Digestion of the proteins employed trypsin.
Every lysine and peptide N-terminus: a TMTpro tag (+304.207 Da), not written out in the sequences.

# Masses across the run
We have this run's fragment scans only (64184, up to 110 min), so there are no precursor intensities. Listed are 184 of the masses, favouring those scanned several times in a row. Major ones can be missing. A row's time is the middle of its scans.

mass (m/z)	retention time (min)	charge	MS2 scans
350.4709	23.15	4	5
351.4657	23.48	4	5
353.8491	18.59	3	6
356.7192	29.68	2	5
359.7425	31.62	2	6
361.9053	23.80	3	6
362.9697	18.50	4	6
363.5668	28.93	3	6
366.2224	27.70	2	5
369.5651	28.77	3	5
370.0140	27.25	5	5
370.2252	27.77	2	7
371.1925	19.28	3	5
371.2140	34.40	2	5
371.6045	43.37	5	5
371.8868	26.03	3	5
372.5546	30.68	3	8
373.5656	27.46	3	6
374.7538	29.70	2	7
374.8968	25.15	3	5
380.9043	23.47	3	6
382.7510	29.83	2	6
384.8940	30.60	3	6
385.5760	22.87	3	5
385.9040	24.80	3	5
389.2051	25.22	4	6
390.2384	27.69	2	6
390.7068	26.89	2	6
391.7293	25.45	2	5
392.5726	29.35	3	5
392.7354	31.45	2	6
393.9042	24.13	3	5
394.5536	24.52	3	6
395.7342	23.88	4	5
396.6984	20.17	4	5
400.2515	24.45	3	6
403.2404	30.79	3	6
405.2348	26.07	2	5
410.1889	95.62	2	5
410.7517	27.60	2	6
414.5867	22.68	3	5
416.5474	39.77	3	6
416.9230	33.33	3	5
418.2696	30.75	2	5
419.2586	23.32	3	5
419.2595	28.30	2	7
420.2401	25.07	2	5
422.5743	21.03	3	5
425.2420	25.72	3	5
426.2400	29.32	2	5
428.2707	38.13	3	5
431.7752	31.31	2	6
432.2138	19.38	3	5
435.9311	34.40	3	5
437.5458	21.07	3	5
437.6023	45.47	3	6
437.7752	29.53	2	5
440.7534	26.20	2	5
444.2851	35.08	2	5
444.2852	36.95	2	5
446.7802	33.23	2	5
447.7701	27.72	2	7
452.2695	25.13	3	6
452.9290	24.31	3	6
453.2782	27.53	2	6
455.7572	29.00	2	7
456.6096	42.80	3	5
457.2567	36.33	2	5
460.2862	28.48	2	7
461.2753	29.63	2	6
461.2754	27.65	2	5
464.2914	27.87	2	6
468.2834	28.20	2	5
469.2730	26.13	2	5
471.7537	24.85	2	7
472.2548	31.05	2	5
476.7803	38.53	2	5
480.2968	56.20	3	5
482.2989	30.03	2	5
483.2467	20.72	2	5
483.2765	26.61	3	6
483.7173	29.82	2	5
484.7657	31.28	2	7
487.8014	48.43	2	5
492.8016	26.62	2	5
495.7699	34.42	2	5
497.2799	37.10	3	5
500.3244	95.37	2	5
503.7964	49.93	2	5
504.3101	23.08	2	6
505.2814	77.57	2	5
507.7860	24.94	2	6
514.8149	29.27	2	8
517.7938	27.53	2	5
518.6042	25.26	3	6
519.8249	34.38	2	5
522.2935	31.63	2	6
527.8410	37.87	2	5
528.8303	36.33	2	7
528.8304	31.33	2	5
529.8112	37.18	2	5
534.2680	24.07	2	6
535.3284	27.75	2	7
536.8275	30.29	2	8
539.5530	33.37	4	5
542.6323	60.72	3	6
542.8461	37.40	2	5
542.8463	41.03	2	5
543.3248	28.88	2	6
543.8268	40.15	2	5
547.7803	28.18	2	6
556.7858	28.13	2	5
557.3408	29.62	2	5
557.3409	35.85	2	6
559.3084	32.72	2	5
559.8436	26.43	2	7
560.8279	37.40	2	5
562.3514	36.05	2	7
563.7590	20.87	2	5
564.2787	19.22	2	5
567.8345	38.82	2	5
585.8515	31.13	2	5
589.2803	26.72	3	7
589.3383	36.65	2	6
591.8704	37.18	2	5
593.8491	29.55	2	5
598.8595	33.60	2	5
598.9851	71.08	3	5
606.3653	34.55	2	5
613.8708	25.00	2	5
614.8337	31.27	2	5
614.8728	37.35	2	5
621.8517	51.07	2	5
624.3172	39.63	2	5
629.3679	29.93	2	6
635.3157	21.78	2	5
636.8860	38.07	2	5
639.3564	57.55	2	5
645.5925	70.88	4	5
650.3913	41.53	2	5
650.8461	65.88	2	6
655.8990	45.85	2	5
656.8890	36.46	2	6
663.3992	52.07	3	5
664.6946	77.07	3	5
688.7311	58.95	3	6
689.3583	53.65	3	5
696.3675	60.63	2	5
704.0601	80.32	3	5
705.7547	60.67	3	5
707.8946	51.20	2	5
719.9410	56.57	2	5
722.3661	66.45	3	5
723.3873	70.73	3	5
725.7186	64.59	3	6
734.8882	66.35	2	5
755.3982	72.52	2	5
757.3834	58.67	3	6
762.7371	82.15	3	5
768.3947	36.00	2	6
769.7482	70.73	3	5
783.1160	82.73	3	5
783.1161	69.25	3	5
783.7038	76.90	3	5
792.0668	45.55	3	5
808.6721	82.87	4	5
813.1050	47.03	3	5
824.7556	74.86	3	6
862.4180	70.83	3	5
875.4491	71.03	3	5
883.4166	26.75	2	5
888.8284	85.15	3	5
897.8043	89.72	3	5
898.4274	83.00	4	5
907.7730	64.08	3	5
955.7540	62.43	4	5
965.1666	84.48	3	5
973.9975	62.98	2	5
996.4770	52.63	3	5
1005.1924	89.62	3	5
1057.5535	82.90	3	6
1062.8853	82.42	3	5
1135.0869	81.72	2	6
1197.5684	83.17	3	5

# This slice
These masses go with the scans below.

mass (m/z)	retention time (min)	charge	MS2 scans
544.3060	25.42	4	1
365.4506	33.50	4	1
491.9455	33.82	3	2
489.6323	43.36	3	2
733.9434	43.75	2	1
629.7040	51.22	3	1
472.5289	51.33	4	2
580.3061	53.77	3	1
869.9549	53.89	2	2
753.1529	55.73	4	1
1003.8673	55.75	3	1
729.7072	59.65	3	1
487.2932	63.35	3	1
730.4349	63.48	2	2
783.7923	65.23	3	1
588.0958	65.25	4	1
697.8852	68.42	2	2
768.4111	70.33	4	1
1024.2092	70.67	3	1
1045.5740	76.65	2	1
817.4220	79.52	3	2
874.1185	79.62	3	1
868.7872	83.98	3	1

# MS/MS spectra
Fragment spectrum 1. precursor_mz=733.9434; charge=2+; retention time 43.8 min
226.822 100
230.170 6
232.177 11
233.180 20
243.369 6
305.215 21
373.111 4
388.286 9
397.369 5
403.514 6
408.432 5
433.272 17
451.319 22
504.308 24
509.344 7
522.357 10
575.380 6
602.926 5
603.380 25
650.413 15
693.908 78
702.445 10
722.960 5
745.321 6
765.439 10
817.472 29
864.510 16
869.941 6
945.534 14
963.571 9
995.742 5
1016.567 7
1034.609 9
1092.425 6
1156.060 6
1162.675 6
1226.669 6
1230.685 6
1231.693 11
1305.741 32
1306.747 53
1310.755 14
Shortlist:
  QAVVDQAK (confidence 99%)
Ion assignments:
305.215	intact tag
433.272	b1+
451.319	y1+
504.308	b2+
522.357	y2+
575.380	a3+
603.380	b3+
650.413	y3+
702.445	b4+
765.439	y4+
817.472	b5+
864.510	y5+
945.534	b6+
963.571	y6+
1016.567	b7+
1034.609	y7+

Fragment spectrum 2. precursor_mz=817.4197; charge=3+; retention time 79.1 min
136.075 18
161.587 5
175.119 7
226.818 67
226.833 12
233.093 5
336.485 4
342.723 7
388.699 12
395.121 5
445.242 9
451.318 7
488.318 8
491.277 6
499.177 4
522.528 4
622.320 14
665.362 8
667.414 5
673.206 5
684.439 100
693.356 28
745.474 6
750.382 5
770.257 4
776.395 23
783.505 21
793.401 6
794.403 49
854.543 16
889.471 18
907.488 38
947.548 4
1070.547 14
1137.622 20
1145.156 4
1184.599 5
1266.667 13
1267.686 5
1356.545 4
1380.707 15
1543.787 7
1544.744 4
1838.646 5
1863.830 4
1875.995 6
Shortlist:
  EGMATIYNEN[Ammonia-loss]GEAVPVTVLR (confidence 70%)
Ion assignments:
136.075	imm. Y
175.119	y1+
342.723	y6++
488.318	y4+
491.277	b2+
622.320	b3+
665.362	a4+
667.414	y6-NH3+
684.439	y6+
693.356	b4+
776.395	b5-H2O+
783.505	y7+
794.403	b5+
854.543	y8+
889.471	b6-H2O+
907.488	b6+
1070.547	b7+
1137.622	y11+
1184.599	b8+
1266.667	y12+
1380.707	y13+

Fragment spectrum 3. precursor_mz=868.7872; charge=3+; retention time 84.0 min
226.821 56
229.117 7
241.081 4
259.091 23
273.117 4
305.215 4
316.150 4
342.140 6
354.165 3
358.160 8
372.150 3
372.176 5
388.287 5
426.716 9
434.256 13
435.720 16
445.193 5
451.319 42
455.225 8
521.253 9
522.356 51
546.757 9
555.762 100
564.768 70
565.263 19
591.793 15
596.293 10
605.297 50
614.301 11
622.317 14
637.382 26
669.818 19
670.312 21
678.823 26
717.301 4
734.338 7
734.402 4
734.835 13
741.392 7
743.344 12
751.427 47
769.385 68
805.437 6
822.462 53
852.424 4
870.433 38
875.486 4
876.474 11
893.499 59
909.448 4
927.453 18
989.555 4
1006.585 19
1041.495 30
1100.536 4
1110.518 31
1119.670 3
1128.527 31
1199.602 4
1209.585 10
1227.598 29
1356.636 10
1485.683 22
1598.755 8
Shortlist:
  EMGFTGNSVEELIAANDAK (confidence 99%)
Ion assignments:
229.117	int. VE
241.081	int. EE-H2O
259.091	int. EE
273.117	int. TGN
305.215	intact tag
316.150	int. SVE
354.165	int. EEL-H2O
358.160	int. VEE
372.150	int. AAND
372.176	int. EEL
434.256	b1+
445.193	int. SVEE
451.319	y1+
522.356	y2+
622.317	b3+
637.382	y3+
734.402	y4-NH3+
741.392	a4+
751.427	y4+
769.385	b4+
805.437	y5-NH3+
822.462	y5+
852.424	b5-H2O+
870.433	b5+
875.486	y6-H2O+
876.474	y6-NH3+
893.499	y6+
909.448	b6-H2O+
927.453	b6+
989.555	y7-NH3+
1006.585	y7+
1041.495	b7+
1100.536	a8+
1110.518	b8-H2O+
1119.670	y8+
1128.527	b8+
1199.602	a9+
1209.585	b9-H2O+
1227.598	b9+
1356.636	b10+
1485.683	b11+
1598.755	b12+

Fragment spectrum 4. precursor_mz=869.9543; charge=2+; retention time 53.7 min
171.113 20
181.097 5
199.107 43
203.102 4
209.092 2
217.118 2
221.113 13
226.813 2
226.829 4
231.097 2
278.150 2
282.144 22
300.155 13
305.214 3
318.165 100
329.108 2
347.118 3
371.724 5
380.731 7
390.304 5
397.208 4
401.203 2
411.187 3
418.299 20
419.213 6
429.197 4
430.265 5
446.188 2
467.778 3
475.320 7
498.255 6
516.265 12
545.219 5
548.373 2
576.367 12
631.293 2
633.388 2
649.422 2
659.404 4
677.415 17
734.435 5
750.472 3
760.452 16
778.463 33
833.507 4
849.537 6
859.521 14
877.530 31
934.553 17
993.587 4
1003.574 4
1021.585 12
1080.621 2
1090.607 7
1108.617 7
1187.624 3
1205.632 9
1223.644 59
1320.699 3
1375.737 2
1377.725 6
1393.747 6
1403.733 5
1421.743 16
Shortlist:
  LGTTTVGSSDPTPTT (confidence 99%)
Ion assignments:
171.113	int. PT-CO
181.097	int. PT-H2O
199.107	int. PT
203.102	y2-H2O+
221.113	y2+
300.155	y3-H2O+
305.214	intact tag
318.165	y3+
347.118	int. GSSD
390.304	a1+
397.208	int. PTPT
401.203	y4-H2O+
411.187	int. DPTP
418.299	b1+
419.213	y4+
475.320	b2+
498.255	y5-H2O+
516.265	y5+
548.373	a3+
576.367	b3+
631.293	y6+
649.422	a4+
659.404	b4-H2O+
677.415	b4+
750.472	a5+
760.452	b5-H2O+
778.463	b5+
849.537	a6+
859.521	b6-H2O+
877.530	b6+
934.553	b7+
993.587	a8+
1003.574	b8-H2O+
1021.585	b8+
1080.621	a9+
1090.607	b9-H2O+
1108.617	b9+
1205.632	b10-H2O+
1223.644	b10+
1320.699	b11+
1393.747	a12+
1403.733	b12-H2O+
1421.743	b12+

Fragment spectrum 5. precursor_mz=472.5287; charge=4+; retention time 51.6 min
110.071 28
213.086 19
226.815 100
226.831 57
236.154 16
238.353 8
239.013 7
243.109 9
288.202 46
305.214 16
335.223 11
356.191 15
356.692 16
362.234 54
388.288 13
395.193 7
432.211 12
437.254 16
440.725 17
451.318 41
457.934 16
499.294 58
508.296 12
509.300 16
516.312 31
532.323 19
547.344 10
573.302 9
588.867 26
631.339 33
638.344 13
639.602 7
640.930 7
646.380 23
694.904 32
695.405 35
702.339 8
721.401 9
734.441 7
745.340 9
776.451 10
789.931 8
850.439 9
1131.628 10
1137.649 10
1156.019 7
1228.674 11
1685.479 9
Shortlist:
  GHPDLKDVEIR (confidence 99%)
Ion assignments:
110.071	imm. H
213.086	int. PD
288.202	y2+
305.214	intact tag
356.191	b4++
362.234	b1+
457.934	b7+++
499.294	b2+
516.312	y4+
532.323	y6++
588.867	y7++
631.339	y5+
646.380	y8++
694.904	y9++
695.405	y9++ M+1
776.451	int. DLKD

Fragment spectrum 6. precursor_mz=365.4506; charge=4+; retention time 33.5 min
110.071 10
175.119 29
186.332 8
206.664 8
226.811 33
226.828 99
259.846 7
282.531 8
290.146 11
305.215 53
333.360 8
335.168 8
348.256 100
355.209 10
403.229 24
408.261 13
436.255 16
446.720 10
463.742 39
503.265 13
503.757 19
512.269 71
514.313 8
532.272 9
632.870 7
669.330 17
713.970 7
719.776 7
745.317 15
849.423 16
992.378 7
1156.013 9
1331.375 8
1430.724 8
Shortlist:
  MPTRHELDR (confidence 99%)
Ion assignments:
110.071	imm. H
175.119	y1+
290.146	y2+
305.215	intact tag
335.168	y5++
355.209	int. PTR
403.229	y3+
408.261	a1+
436.255	b1+
463.742	y7++
503.265	y8-H2O++
503.757	y8-NH3++
512.269	y8++
532.272	y4+
669.330	y5+

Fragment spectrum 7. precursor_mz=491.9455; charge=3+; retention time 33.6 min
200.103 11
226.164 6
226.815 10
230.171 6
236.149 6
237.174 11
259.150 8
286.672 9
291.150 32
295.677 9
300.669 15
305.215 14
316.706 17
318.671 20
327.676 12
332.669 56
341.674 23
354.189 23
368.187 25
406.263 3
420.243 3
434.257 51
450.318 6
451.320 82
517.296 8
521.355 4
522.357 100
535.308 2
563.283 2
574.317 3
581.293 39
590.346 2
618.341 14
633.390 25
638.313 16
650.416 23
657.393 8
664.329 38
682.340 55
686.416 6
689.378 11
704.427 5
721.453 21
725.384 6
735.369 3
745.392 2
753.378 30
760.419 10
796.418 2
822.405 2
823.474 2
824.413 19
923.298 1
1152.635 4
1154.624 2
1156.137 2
Shortlist:
  EM[Oxidation]TAAQAK (confidence 99%)
Ion assignments:
200.103	int. AQ
226.164	y1++
305.215	intact tag
406.263	a1+
434.257	b1+
451.320	y1+
517.296	b2-CH4SO+
522.357	y2+
563.283	b2-H2O+
581.293	b2+
618.341	b3-CH4SO+
633.390	y3-NH3+
650.416	y3+
664.329	b3-H2O+
682.340	b3+
689.378	b4-CH4SO+
704.427	y4-NH3+
721.453	y4+
725.384	a4+
735.369	b4-H2O+
753.378	b4+
760.419	b5-CH4SO+
796.418	a5+
824.413	b5+

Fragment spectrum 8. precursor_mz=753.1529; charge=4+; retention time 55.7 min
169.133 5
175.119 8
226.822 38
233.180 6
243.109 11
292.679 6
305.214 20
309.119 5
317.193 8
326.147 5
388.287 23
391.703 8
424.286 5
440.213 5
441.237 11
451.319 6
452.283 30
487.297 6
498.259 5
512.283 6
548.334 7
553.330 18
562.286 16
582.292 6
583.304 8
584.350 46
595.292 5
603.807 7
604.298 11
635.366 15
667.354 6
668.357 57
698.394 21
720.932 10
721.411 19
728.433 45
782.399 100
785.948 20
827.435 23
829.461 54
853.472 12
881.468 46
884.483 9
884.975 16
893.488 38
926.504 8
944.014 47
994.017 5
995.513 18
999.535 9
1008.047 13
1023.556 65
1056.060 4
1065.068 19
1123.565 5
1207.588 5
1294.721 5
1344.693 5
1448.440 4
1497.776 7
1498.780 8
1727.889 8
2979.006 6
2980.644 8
Shortlist:
  FTDNVNQTQSDKPVENPGIAAR (confidence 99%)
Ion assignments:
175.119	y1+
243.109	int. NQ
292.679	y6++
305.214	intact tag
317.193	y3+
424.286	a1+
440.213	int. PVEN
452.283	b1+
487.297	y5+
512.283	y10++
548.334	int. DK
553.330	b2+
584.350	y6+
635.366	int. SDK
668.357	b3+
698.394	y7+
728.433	y11++
782.399	b4+
785.948	y12++
827.435	y8+
829.461	y13++
853.472	a5+
881.468	b5+
884.483	y14-H2O++
884.975	y14-NH3++
893.488	y14++
926.504	y9+
944.014	y15++
994.017	b12++
995.513	b6+
999.535	y16-NH3++
1008.047	y16++
1023.556	y10+
1056.060	y17-H2O++
1065.068	y17++
1123.565	b7+
1207.588	b8-NH3+

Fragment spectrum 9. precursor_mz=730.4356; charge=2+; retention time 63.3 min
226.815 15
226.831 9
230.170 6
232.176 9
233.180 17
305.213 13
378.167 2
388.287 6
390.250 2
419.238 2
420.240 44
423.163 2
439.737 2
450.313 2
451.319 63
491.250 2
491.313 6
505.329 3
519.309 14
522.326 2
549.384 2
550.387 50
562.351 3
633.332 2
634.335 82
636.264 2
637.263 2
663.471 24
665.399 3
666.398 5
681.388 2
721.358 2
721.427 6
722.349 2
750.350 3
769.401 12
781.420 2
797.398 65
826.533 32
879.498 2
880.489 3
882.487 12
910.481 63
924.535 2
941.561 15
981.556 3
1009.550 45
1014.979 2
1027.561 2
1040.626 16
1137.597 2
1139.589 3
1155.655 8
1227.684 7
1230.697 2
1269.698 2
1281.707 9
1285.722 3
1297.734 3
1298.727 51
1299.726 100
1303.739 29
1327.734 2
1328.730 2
Shortlist:
  DVDYIVK (confidence 99%)
Ion assignments:
305.213	intact tag
378.167	int. VDY
420.240	b1+
451.319	y1+
491.250	int. VDYI
491.313	a2+
519.309	b2+
550.387	y2+
634.335	b3+
663.471	y3+
721.427	parent-H2O++
769.401	a4+
797.398	b4+
826.533	y4+
882.487	a5+
910.481	b5+
924.535	y5-NH3+
941.561	y5+
981.556	a6+
1009.550	b6+
1040.626	y6+

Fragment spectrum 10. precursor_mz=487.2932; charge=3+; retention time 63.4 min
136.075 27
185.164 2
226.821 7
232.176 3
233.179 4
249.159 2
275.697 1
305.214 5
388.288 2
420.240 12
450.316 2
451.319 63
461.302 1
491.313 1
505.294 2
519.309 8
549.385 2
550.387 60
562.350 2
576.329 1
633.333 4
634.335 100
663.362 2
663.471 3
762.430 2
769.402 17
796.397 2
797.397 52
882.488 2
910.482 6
Same neutral mass as scan 9, in a different charge state and at about the same time. Shared peaks include scan 9's b1+, b2+, b3+, b4+, b5+, y1+, y2+ and y3+.
Shortlist:
  DVDYIVK (confidence 98%)
Ion assignments:
136.075	imm. Y
275.697	y2++
305.214	intact tag
420.240	b1+
451.319	y1+
491.313	a2+
519.309	b2+
550.387	y2+
634.335	b3+
663.471	y3+
769.402	a4+
797.397	b4+
882.488	a5+
910.482	b5+

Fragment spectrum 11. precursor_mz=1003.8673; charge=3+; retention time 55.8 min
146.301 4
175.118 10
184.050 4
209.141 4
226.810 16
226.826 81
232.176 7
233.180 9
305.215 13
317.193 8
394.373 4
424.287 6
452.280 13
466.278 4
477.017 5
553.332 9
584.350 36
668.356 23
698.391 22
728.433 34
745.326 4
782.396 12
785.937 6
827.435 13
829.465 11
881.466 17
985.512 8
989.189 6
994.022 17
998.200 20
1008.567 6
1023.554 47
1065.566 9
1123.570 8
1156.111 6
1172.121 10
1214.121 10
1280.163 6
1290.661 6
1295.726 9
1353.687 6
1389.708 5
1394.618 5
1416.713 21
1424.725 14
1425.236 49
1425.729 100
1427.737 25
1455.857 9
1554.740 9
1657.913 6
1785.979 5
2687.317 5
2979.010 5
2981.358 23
The same neutral mass as scan 8, in a different charge state and at about the same time. Shared peaks include that scan's y3+, y6+, y7+, y8+, y10+, y11++, y12++ and y13++.
Shortlist:
  FTDNVNQTQSDKPVENPGIAAR (confidence 99%)
Ion assignments:
175.118	y1+
305.215	intact tag
317.193	y3+
424.287	a1+
452.280	b1+
553.332	b2+
584.350	y6+
668.356	b3+
698.391	y7+
728.433	y11++
782.396	b4+
785.937	y12++
827.435	y8+
829.465	y13++
881.466	b5+
985.512	b12-NH3++
994.022	b12++
998.200	parent-NH3+++
1023.554	y10+
1123.570	b7+
1290.661	b18++
1455.857	y11+
1554.740	b11+
1657.913	y13+
1785.979	y14+

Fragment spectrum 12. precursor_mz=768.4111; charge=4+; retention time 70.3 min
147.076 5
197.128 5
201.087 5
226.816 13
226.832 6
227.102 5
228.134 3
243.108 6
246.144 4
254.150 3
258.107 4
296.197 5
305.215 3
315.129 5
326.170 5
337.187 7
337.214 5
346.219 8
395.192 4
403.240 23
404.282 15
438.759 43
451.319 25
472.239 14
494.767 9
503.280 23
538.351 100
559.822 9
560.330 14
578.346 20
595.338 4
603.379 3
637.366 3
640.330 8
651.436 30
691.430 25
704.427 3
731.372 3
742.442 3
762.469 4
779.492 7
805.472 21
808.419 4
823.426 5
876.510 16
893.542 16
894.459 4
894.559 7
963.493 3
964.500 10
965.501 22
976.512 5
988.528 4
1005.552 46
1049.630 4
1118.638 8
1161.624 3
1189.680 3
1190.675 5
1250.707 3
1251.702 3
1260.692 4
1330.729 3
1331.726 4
Shortlist:
  VSSLNAEIASASEEQSNGVNQISK (confidence 99%)
Ion assignments:
201.087	int. AE
228.134	int. LN
243.108	int. NQ
258.107	int. EQ
305.215	intact tag
315.129	int. NAE
404.282	b1+
438.759	y5-NH3++
451.319	y1+
538.351	y2+
560.330	b3-H2O+
578.346	b3+
651.436	y3+
691.430	b4+
762.469	y4-NH3+
779.492	y4+
805.472	b5+
876.510	b6+
893.542	y5+
988.528	b7-NH3+
1005.552	b7+
1049.630	y7+
1118.638	b8+
1189.680	b9+
1190.675	b9+ M+1
1250.707	y9+
1251.702	y9+ M+1

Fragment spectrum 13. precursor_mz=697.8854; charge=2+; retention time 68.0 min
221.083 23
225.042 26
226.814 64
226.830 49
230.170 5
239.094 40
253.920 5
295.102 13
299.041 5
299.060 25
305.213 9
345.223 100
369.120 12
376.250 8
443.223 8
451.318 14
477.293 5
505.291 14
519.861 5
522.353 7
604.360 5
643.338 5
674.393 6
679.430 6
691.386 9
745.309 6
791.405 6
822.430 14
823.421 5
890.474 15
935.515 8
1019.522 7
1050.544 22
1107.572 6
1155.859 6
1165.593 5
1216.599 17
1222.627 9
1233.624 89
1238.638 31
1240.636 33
Shortlist:
  AQ[Deamidated]VSMLDGIR (confidence 99%)
Ion assignments:
305.213	intact tag
345.223	y3+
376.250	b1+
443.223	y4-NH3+
477.293	a2+
505.291	b2+
604.360	b3+
691.386	b4+
791.405	y7+
822.430	b5+
890.474	y8+
935.515	b6+
1019.522	y9+
1050.544	b7+
1107.572	b8+

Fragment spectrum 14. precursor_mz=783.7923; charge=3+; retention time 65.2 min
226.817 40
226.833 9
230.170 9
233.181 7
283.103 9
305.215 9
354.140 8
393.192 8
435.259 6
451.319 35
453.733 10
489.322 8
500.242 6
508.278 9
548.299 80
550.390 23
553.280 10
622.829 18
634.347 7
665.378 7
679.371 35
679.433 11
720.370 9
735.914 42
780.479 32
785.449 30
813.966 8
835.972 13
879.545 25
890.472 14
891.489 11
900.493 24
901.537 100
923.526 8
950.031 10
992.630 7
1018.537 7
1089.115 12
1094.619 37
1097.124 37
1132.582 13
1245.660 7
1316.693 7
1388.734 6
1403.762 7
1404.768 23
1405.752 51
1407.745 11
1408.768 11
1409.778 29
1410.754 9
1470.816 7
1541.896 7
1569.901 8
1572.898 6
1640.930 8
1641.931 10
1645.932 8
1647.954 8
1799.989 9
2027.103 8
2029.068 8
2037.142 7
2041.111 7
Shortlist:
  QDPVRDQTLIVTEVK (confidence 99%)
Ion assignments:
305.215	intact tag
451.319	y1+
508.278	b6++
548.299	b2+
550.390	y2+
622.829	b8++
679.371	b9++
679.433	y3+
735.914	b10++
780.479	y4+
785.449	b11++
835.972	b12++
879.545	y5+
891.489	b13-H2O++
900.493	b13++
901.537	y13++
950.031	b14++
992.630	y6+
1470.816	b10+
1541.896	a11+
1569.901	b11+
1799.989	b13+
Probably mixed in: GGGTGTNGQALNQGIIVDMSR/3 at m/z 784.08, with y3+ 393.192, b5+ 634.347, y6+ 720.370, y8+ 890.472, y9+ 1018.537, y10+ 1132.582, y11+ 1245.660, y12+ 1316.693

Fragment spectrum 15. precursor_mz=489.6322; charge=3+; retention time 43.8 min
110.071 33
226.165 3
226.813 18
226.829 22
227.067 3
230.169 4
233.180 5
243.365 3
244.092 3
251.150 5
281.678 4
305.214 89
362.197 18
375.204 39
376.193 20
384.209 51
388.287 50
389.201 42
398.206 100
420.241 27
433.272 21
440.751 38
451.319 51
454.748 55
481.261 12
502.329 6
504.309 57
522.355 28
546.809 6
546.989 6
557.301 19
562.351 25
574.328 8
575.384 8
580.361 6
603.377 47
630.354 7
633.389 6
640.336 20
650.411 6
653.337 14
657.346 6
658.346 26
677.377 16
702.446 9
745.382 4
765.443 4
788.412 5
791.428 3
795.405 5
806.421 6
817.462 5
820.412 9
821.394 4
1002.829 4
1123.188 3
The same neutral mass as scan 1, in a different charge state and at about the same time. The peaks in common include scan 1's b1+, b2+, b3+, b4+, y1+, y2+, y3+ and y4+.
Shortlist:
  QAVVDQAK (confidence 99%)
Ion assignments:
226.165	y1++
305.214	intact tag
433.272	b1+
451.319	y1+
504.309	b2+
522.355	y2+
575.384	a3+
603.377	b3+
633.389	y3-NH3+
650.411	y3+
702.446	b4+
765.443	y4+

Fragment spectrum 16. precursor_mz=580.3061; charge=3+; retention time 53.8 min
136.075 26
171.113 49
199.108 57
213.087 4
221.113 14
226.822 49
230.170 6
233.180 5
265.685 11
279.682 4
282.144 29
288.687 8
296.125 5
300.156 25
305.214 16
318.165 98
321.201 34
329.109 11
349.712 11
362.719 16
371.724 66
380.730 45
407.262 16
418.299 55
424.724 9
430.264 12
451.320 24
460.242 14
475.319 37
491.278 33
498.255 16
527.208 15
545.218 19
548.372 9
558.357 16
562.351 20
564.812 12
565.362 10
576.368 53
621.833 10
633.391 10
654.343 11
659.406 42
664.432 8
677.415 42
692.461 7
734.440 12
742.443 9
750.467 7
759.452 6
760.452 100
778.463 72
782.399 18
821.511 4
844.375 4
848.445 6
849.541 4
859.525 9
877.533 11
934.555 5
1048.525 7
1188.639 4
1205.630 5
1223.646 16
The same neutral mass as scan 4, at another charge and at about the same time. Recurring here: scan 4's b3+, b4+, b5+, b6+, b7+, b10+, y2+ and y3+.
Shortlist:
  LGTTTVGSSDPTPTT (confidence 99%)
Ion assignments:
171.113	int. PT-CO
199.108	int. PT
213.087	int. DP
221.113	y2+
300.156	y3-H2O+
305.214	intact tag
318.165	y3+
418.299	b1+
475.319	b2+
498.255	y5-H2O+
548.372	a3+
558.357	b3-H2O+
576.368	b3+
659.406	b4-H2O+
677.415	b4+
750.467	a5+
760.452	b5-H2O+
778.463	b5+
844.375	y9-H2O+
849.541	a6+
859.525	b6-H2O+
877.533	b6+
934.555	b7+
1205.630	b10-H2O+
1223.646	b10+

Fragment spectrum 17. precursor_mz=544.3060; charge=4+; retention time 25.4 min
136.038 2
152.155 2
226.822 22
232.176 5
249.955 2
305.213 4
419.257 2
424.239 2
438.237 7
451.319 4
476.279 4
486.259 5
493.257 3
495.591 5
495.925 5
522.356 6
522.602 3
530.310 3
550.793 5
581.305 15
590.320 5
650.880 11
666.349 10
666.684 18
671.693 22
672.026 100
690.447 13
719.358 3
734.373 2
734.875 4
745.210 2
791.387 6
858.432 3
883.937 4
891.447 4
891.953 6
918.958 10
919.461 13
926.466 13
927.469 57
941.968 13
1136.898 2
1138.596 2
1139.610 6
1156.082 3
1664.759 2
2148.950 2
Shortlist:
  GGGNERPQNNRPAAK (confidence 90%)
Ion assignments:
305.213	intact tag
419.257	b2+
438.237	b6++
451.319	y1+
476.279	b3+
495.591	b11+++
495.925	b11+++ M+1
522.356	y2+
550.793	b8++
590.320	b4+
690.447	y4+
719.358	b5+
734.373	b11-NH3++
734.875	b11-NH3++ M+1
858.432	b6-NH3+

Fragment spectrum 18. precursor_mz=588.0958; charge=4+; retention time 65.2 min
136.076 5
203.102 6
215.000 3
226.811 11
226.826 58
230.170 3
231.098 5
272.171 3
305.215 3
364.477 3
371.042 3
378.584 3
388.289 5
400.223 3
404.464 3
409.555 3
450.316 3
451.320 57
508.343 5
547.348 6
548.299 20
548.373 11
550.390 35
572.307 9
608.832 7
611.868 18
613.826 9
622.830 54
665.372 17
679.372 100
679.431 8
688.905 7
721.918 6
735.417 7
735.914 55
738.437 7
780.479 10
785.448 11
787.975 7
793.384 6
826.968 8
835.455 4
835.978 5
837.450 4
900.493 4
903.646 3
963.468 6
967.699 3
Same neutral mass as scan 14, in a different charge state and at about the same time. Shared peaks include scan 14's b10++, b11++, b12++, b13++, y1+, y2+, y3+ and y4+.
Shortlist:
  QDPVRDQTLIVTEVK (confidence 99%)
Ion assignments:
203.102	int. TE-CO
231.098	int. TE
305.215	intact tag
451.320	y1+
548.299	b2+
550.390	y2+
572.307	b7++
613.826	b8-H2O++
622.830	b8++
679.372	b9++
679.431	y3+
735.914	b10++
780.479	y4+
785.448	b11++
826.968	b12-H2O++
835.978	b12++
900.493	b13++

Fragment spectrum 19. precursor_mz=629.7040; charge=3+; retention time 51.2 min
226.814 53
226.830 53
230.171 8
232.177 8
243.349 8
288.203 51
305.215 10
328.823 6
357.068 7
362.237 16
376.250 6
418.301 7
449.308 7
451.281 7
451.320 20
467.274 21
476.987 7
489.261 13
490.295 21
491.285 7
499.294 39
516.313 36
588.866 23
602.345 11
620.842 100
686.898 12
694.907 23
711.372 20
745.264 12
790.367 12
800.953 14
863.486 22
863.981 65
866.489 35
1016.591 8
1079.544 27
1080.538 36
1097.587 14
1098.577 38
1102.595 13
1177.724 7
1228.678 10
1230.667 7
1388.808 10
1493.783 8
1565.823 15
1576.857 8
Same neutral mass as scan 5, in a different charge state and at about the same time. Shared peaks include scan 5's b1+, b2+, y2+, y4+, y7++ and y9++.
Shortlist:
  GHPDLKDVEIR (confidence 95%)
Ion assignments:
288.203	y2+
305.215	intact tag
362.237	b1+
499.294	b2+
516.313	y4+
588.866	y7++
694.907	y9++
711.372	b4+
1388.808	y9+

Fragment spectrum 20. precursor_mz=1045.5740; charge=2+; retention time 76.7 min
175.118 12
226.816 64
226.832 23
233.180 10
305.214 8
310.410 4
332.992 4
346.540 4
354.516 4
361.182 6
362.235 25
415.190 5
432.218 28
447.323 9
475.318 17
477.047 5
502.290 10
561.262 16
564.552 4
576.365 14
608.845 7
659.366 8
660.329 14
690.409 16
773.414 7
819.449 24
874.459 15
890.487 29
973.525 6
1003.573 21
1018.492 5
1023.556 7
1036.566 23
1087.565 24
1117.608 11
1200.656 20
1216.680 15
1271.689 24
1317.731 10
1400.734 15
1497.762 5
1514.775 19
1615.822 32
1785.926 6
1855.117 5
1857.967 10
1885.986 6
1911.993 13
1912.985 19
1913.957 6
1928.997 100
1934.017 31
Shortlist:
  GLTNEALNVTLVEAGER (confidence 99%)
Ion assignments:
175.118	y1+
305.214	intact tag
361.182	y3+
362.235	b1+
415.190	y4-NH3+
432.218	y4+
447.323	a2+
475.318	b2+
561.262	y5+
576.365	b3+
660.329	y6+
690.409	b4+
773.414	y7+
819.449	b5+
874.459	y8+
890.487	b6+
973.525	y9+
1003.573	b7+
1036.566	parent-H2O++
1087.565	y10+
1117.608	b8+
1200.656	y11+
1216.680	b9+
1271.689	y12+
1317.731	b10+
1400.734	y13+
1497.762	y14-NH3+
1514.775	y14+
1615.822	y15+

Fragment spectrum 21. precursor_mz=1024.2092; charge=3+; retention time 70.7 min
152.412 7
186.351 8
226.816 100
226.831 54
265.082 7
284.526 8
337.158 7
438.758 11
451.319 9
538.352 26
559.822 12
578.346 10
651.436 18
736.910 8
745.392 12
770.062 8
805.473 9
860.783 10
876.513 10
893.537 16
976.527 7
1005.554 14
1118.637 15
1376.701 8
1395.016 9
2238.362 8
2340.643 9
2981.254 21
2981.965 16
Same neutral mass as scan 12, in a different charge state and at about the same time. Shared peaks include that scan's b5+, b6+, b7+, b8+, y1+, y2+, y3+ and y5+.
Shortlist:
  VSSLNAEIASASEEQSNGVNQISK (confidence 90%)
Ion assignments:
438.758	y5-NH3++
451.319	y1+
538.352	y2+
578.346	b3+
651.436	y3+
805.473	b5+
876.513	b6+
893.537	y5+
1005.554	b7+
1118.637	b8+

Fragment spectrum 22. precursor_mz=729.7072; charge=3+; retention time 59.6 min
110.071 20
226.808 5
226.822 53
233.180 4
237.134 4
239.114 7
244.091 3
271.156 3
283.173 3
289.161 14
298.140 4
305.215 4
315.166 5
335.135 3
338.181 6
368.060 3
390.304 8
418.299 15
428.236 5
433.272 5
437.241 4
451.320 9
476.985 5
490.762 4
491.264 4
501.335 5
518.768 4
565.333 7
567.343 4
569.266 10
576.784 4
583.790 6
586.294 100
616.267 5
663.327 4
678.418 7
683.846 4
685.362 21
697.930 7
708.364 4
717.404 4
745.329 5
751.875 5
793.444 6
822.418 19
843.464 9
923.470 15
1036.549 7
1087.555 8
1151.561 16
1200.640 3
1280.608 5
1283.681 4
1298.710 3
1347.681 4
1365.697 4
Shortlist:
  IM[Oxidation]LDNEDITHVPAENR (confidence 99%)
Ion assignments:
110.071	imm. H
237.134	int. HV
239.114	int. TH
244.091	int. NE
289.161	y2+
298.140	int. PAE
305.215	intact tag
338.181	int. THV
390.304	a1+
418.299	b1+
501.335	b2-CH4SO+
565.333	b2+
569.266	y5-NH3+
586.294	y5+
678.418	b3+
685.362	y6+
751.875	b10++
793.444	b4+
822.418	y7+
923.470	y8+
1087.555	b7-CH4SO+
1151.561	b7+
1200.640	b8-CH4SO+
1280.608	y11+
1347.681	b9-H2O+
1365.697	b9+

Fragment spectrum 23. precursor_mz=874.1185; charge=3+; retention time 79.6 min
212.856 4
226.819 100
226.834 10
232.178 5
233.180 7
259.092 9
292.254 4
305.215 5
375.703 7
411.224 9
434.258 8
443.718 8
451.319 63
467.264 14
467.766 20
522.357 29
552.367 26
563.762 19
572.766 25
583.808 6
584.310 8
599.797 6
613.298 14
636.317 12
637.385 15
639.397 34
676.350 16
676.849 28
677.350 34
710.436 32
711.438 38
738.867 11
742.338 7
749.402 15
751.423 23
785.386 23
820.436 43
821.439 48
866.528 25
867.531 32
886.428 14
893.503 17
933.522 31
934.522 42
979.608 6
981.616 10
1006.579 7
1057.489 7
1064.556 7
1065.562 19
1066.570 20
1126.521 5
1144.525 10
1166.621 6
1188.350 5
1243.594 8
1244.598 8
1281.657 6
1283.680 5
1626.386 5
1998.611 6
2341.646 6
Against scan 3, the neutral mass is about 15.99 Da heavier. The peaks in common include that scan's b1+, y1+, y2+, y3+, y4+, y6+ and y7+. Shifted by that mass: scan 3's b4+ to 785.386, b5+ to 886.428, b7+ to 1057.489, b8+ to 1144.525, b9+ to 1243.594.
Shortlist:
  EM[Oxidation]GFTGNSVEELIAANDAK (confidence 99%)
Ion assignments:
305.215	intact tag
434.258	b1+
451.319	y1+
522.357	y2+
637.385	y3+
751.423	y4+
785.386	b4+
886.428	b5+
893.503	y6+
1006.579	y7+
1057.489	b7+
1126.521	b8-H2O+
1144.525	b8+
1243.594	b9+
1244.598	b9+ M+1
Probably mixed in: ESDLALMTNAGTEIGVASTK/3 at m/z 872.81, with y2+ 552.367, b3+ 636.317, y3+ 639.397, y4+ 710.436, b4+ 749.402, b5+ 820.436, y6+ 866.528, b6+ 933.522, y7+ 979.608, b7+ 1064.556

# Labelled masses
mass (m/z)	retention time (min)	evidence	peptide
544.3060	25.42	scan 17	GGGNERPQNNRPAAK
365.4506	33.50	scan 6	MPTRHELDR
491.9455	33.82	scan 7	EM[Oxidation]TAAQAK
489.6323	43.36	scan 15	QAVVDQAK
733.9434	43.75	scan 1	QAVVDQAK
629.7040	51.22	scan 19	GHPDLKDVEIR
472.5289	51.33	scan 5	GHPDLKDVEIR
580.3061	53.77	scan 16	LGTTTVGSSDPTPTT
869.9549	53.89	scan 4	LGTTTVGSSDPTPTT
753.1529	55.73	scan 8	FTDNVNQTQSDKPVENPGIAAR
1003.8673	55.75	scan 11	FTDNVNQTQSDKPVENPGIAAR
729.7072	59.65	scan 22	IM[Oxidation]LDNEDITHVPAENR
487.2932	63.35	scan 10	DVDYIVK
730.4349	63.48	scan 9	DVDYIVK
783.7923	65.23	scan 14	QDPVRDQTLIVTEVK
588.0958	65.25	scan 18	QDPVRDQTLIVTEVK
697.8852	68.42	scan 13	AQ[Deamidated]VSMLDGIR
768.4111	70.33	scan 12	VSSLNAEIASASEEQSNGVNQISK
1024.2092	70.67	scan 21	VSSLNAEIASASEEQSNGVNQISK
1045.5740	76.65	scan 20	GLTNEALNVTLVEAGER
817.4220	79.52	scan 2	EGMATIYNEN[Ammonia-loss]GEAVPVTVLR (uncertain)
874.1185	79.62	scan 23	EM[Oxidation]GFTGNSVEELIAANDAK
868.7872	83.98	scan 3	EMGFTGNSVEELIAANDAK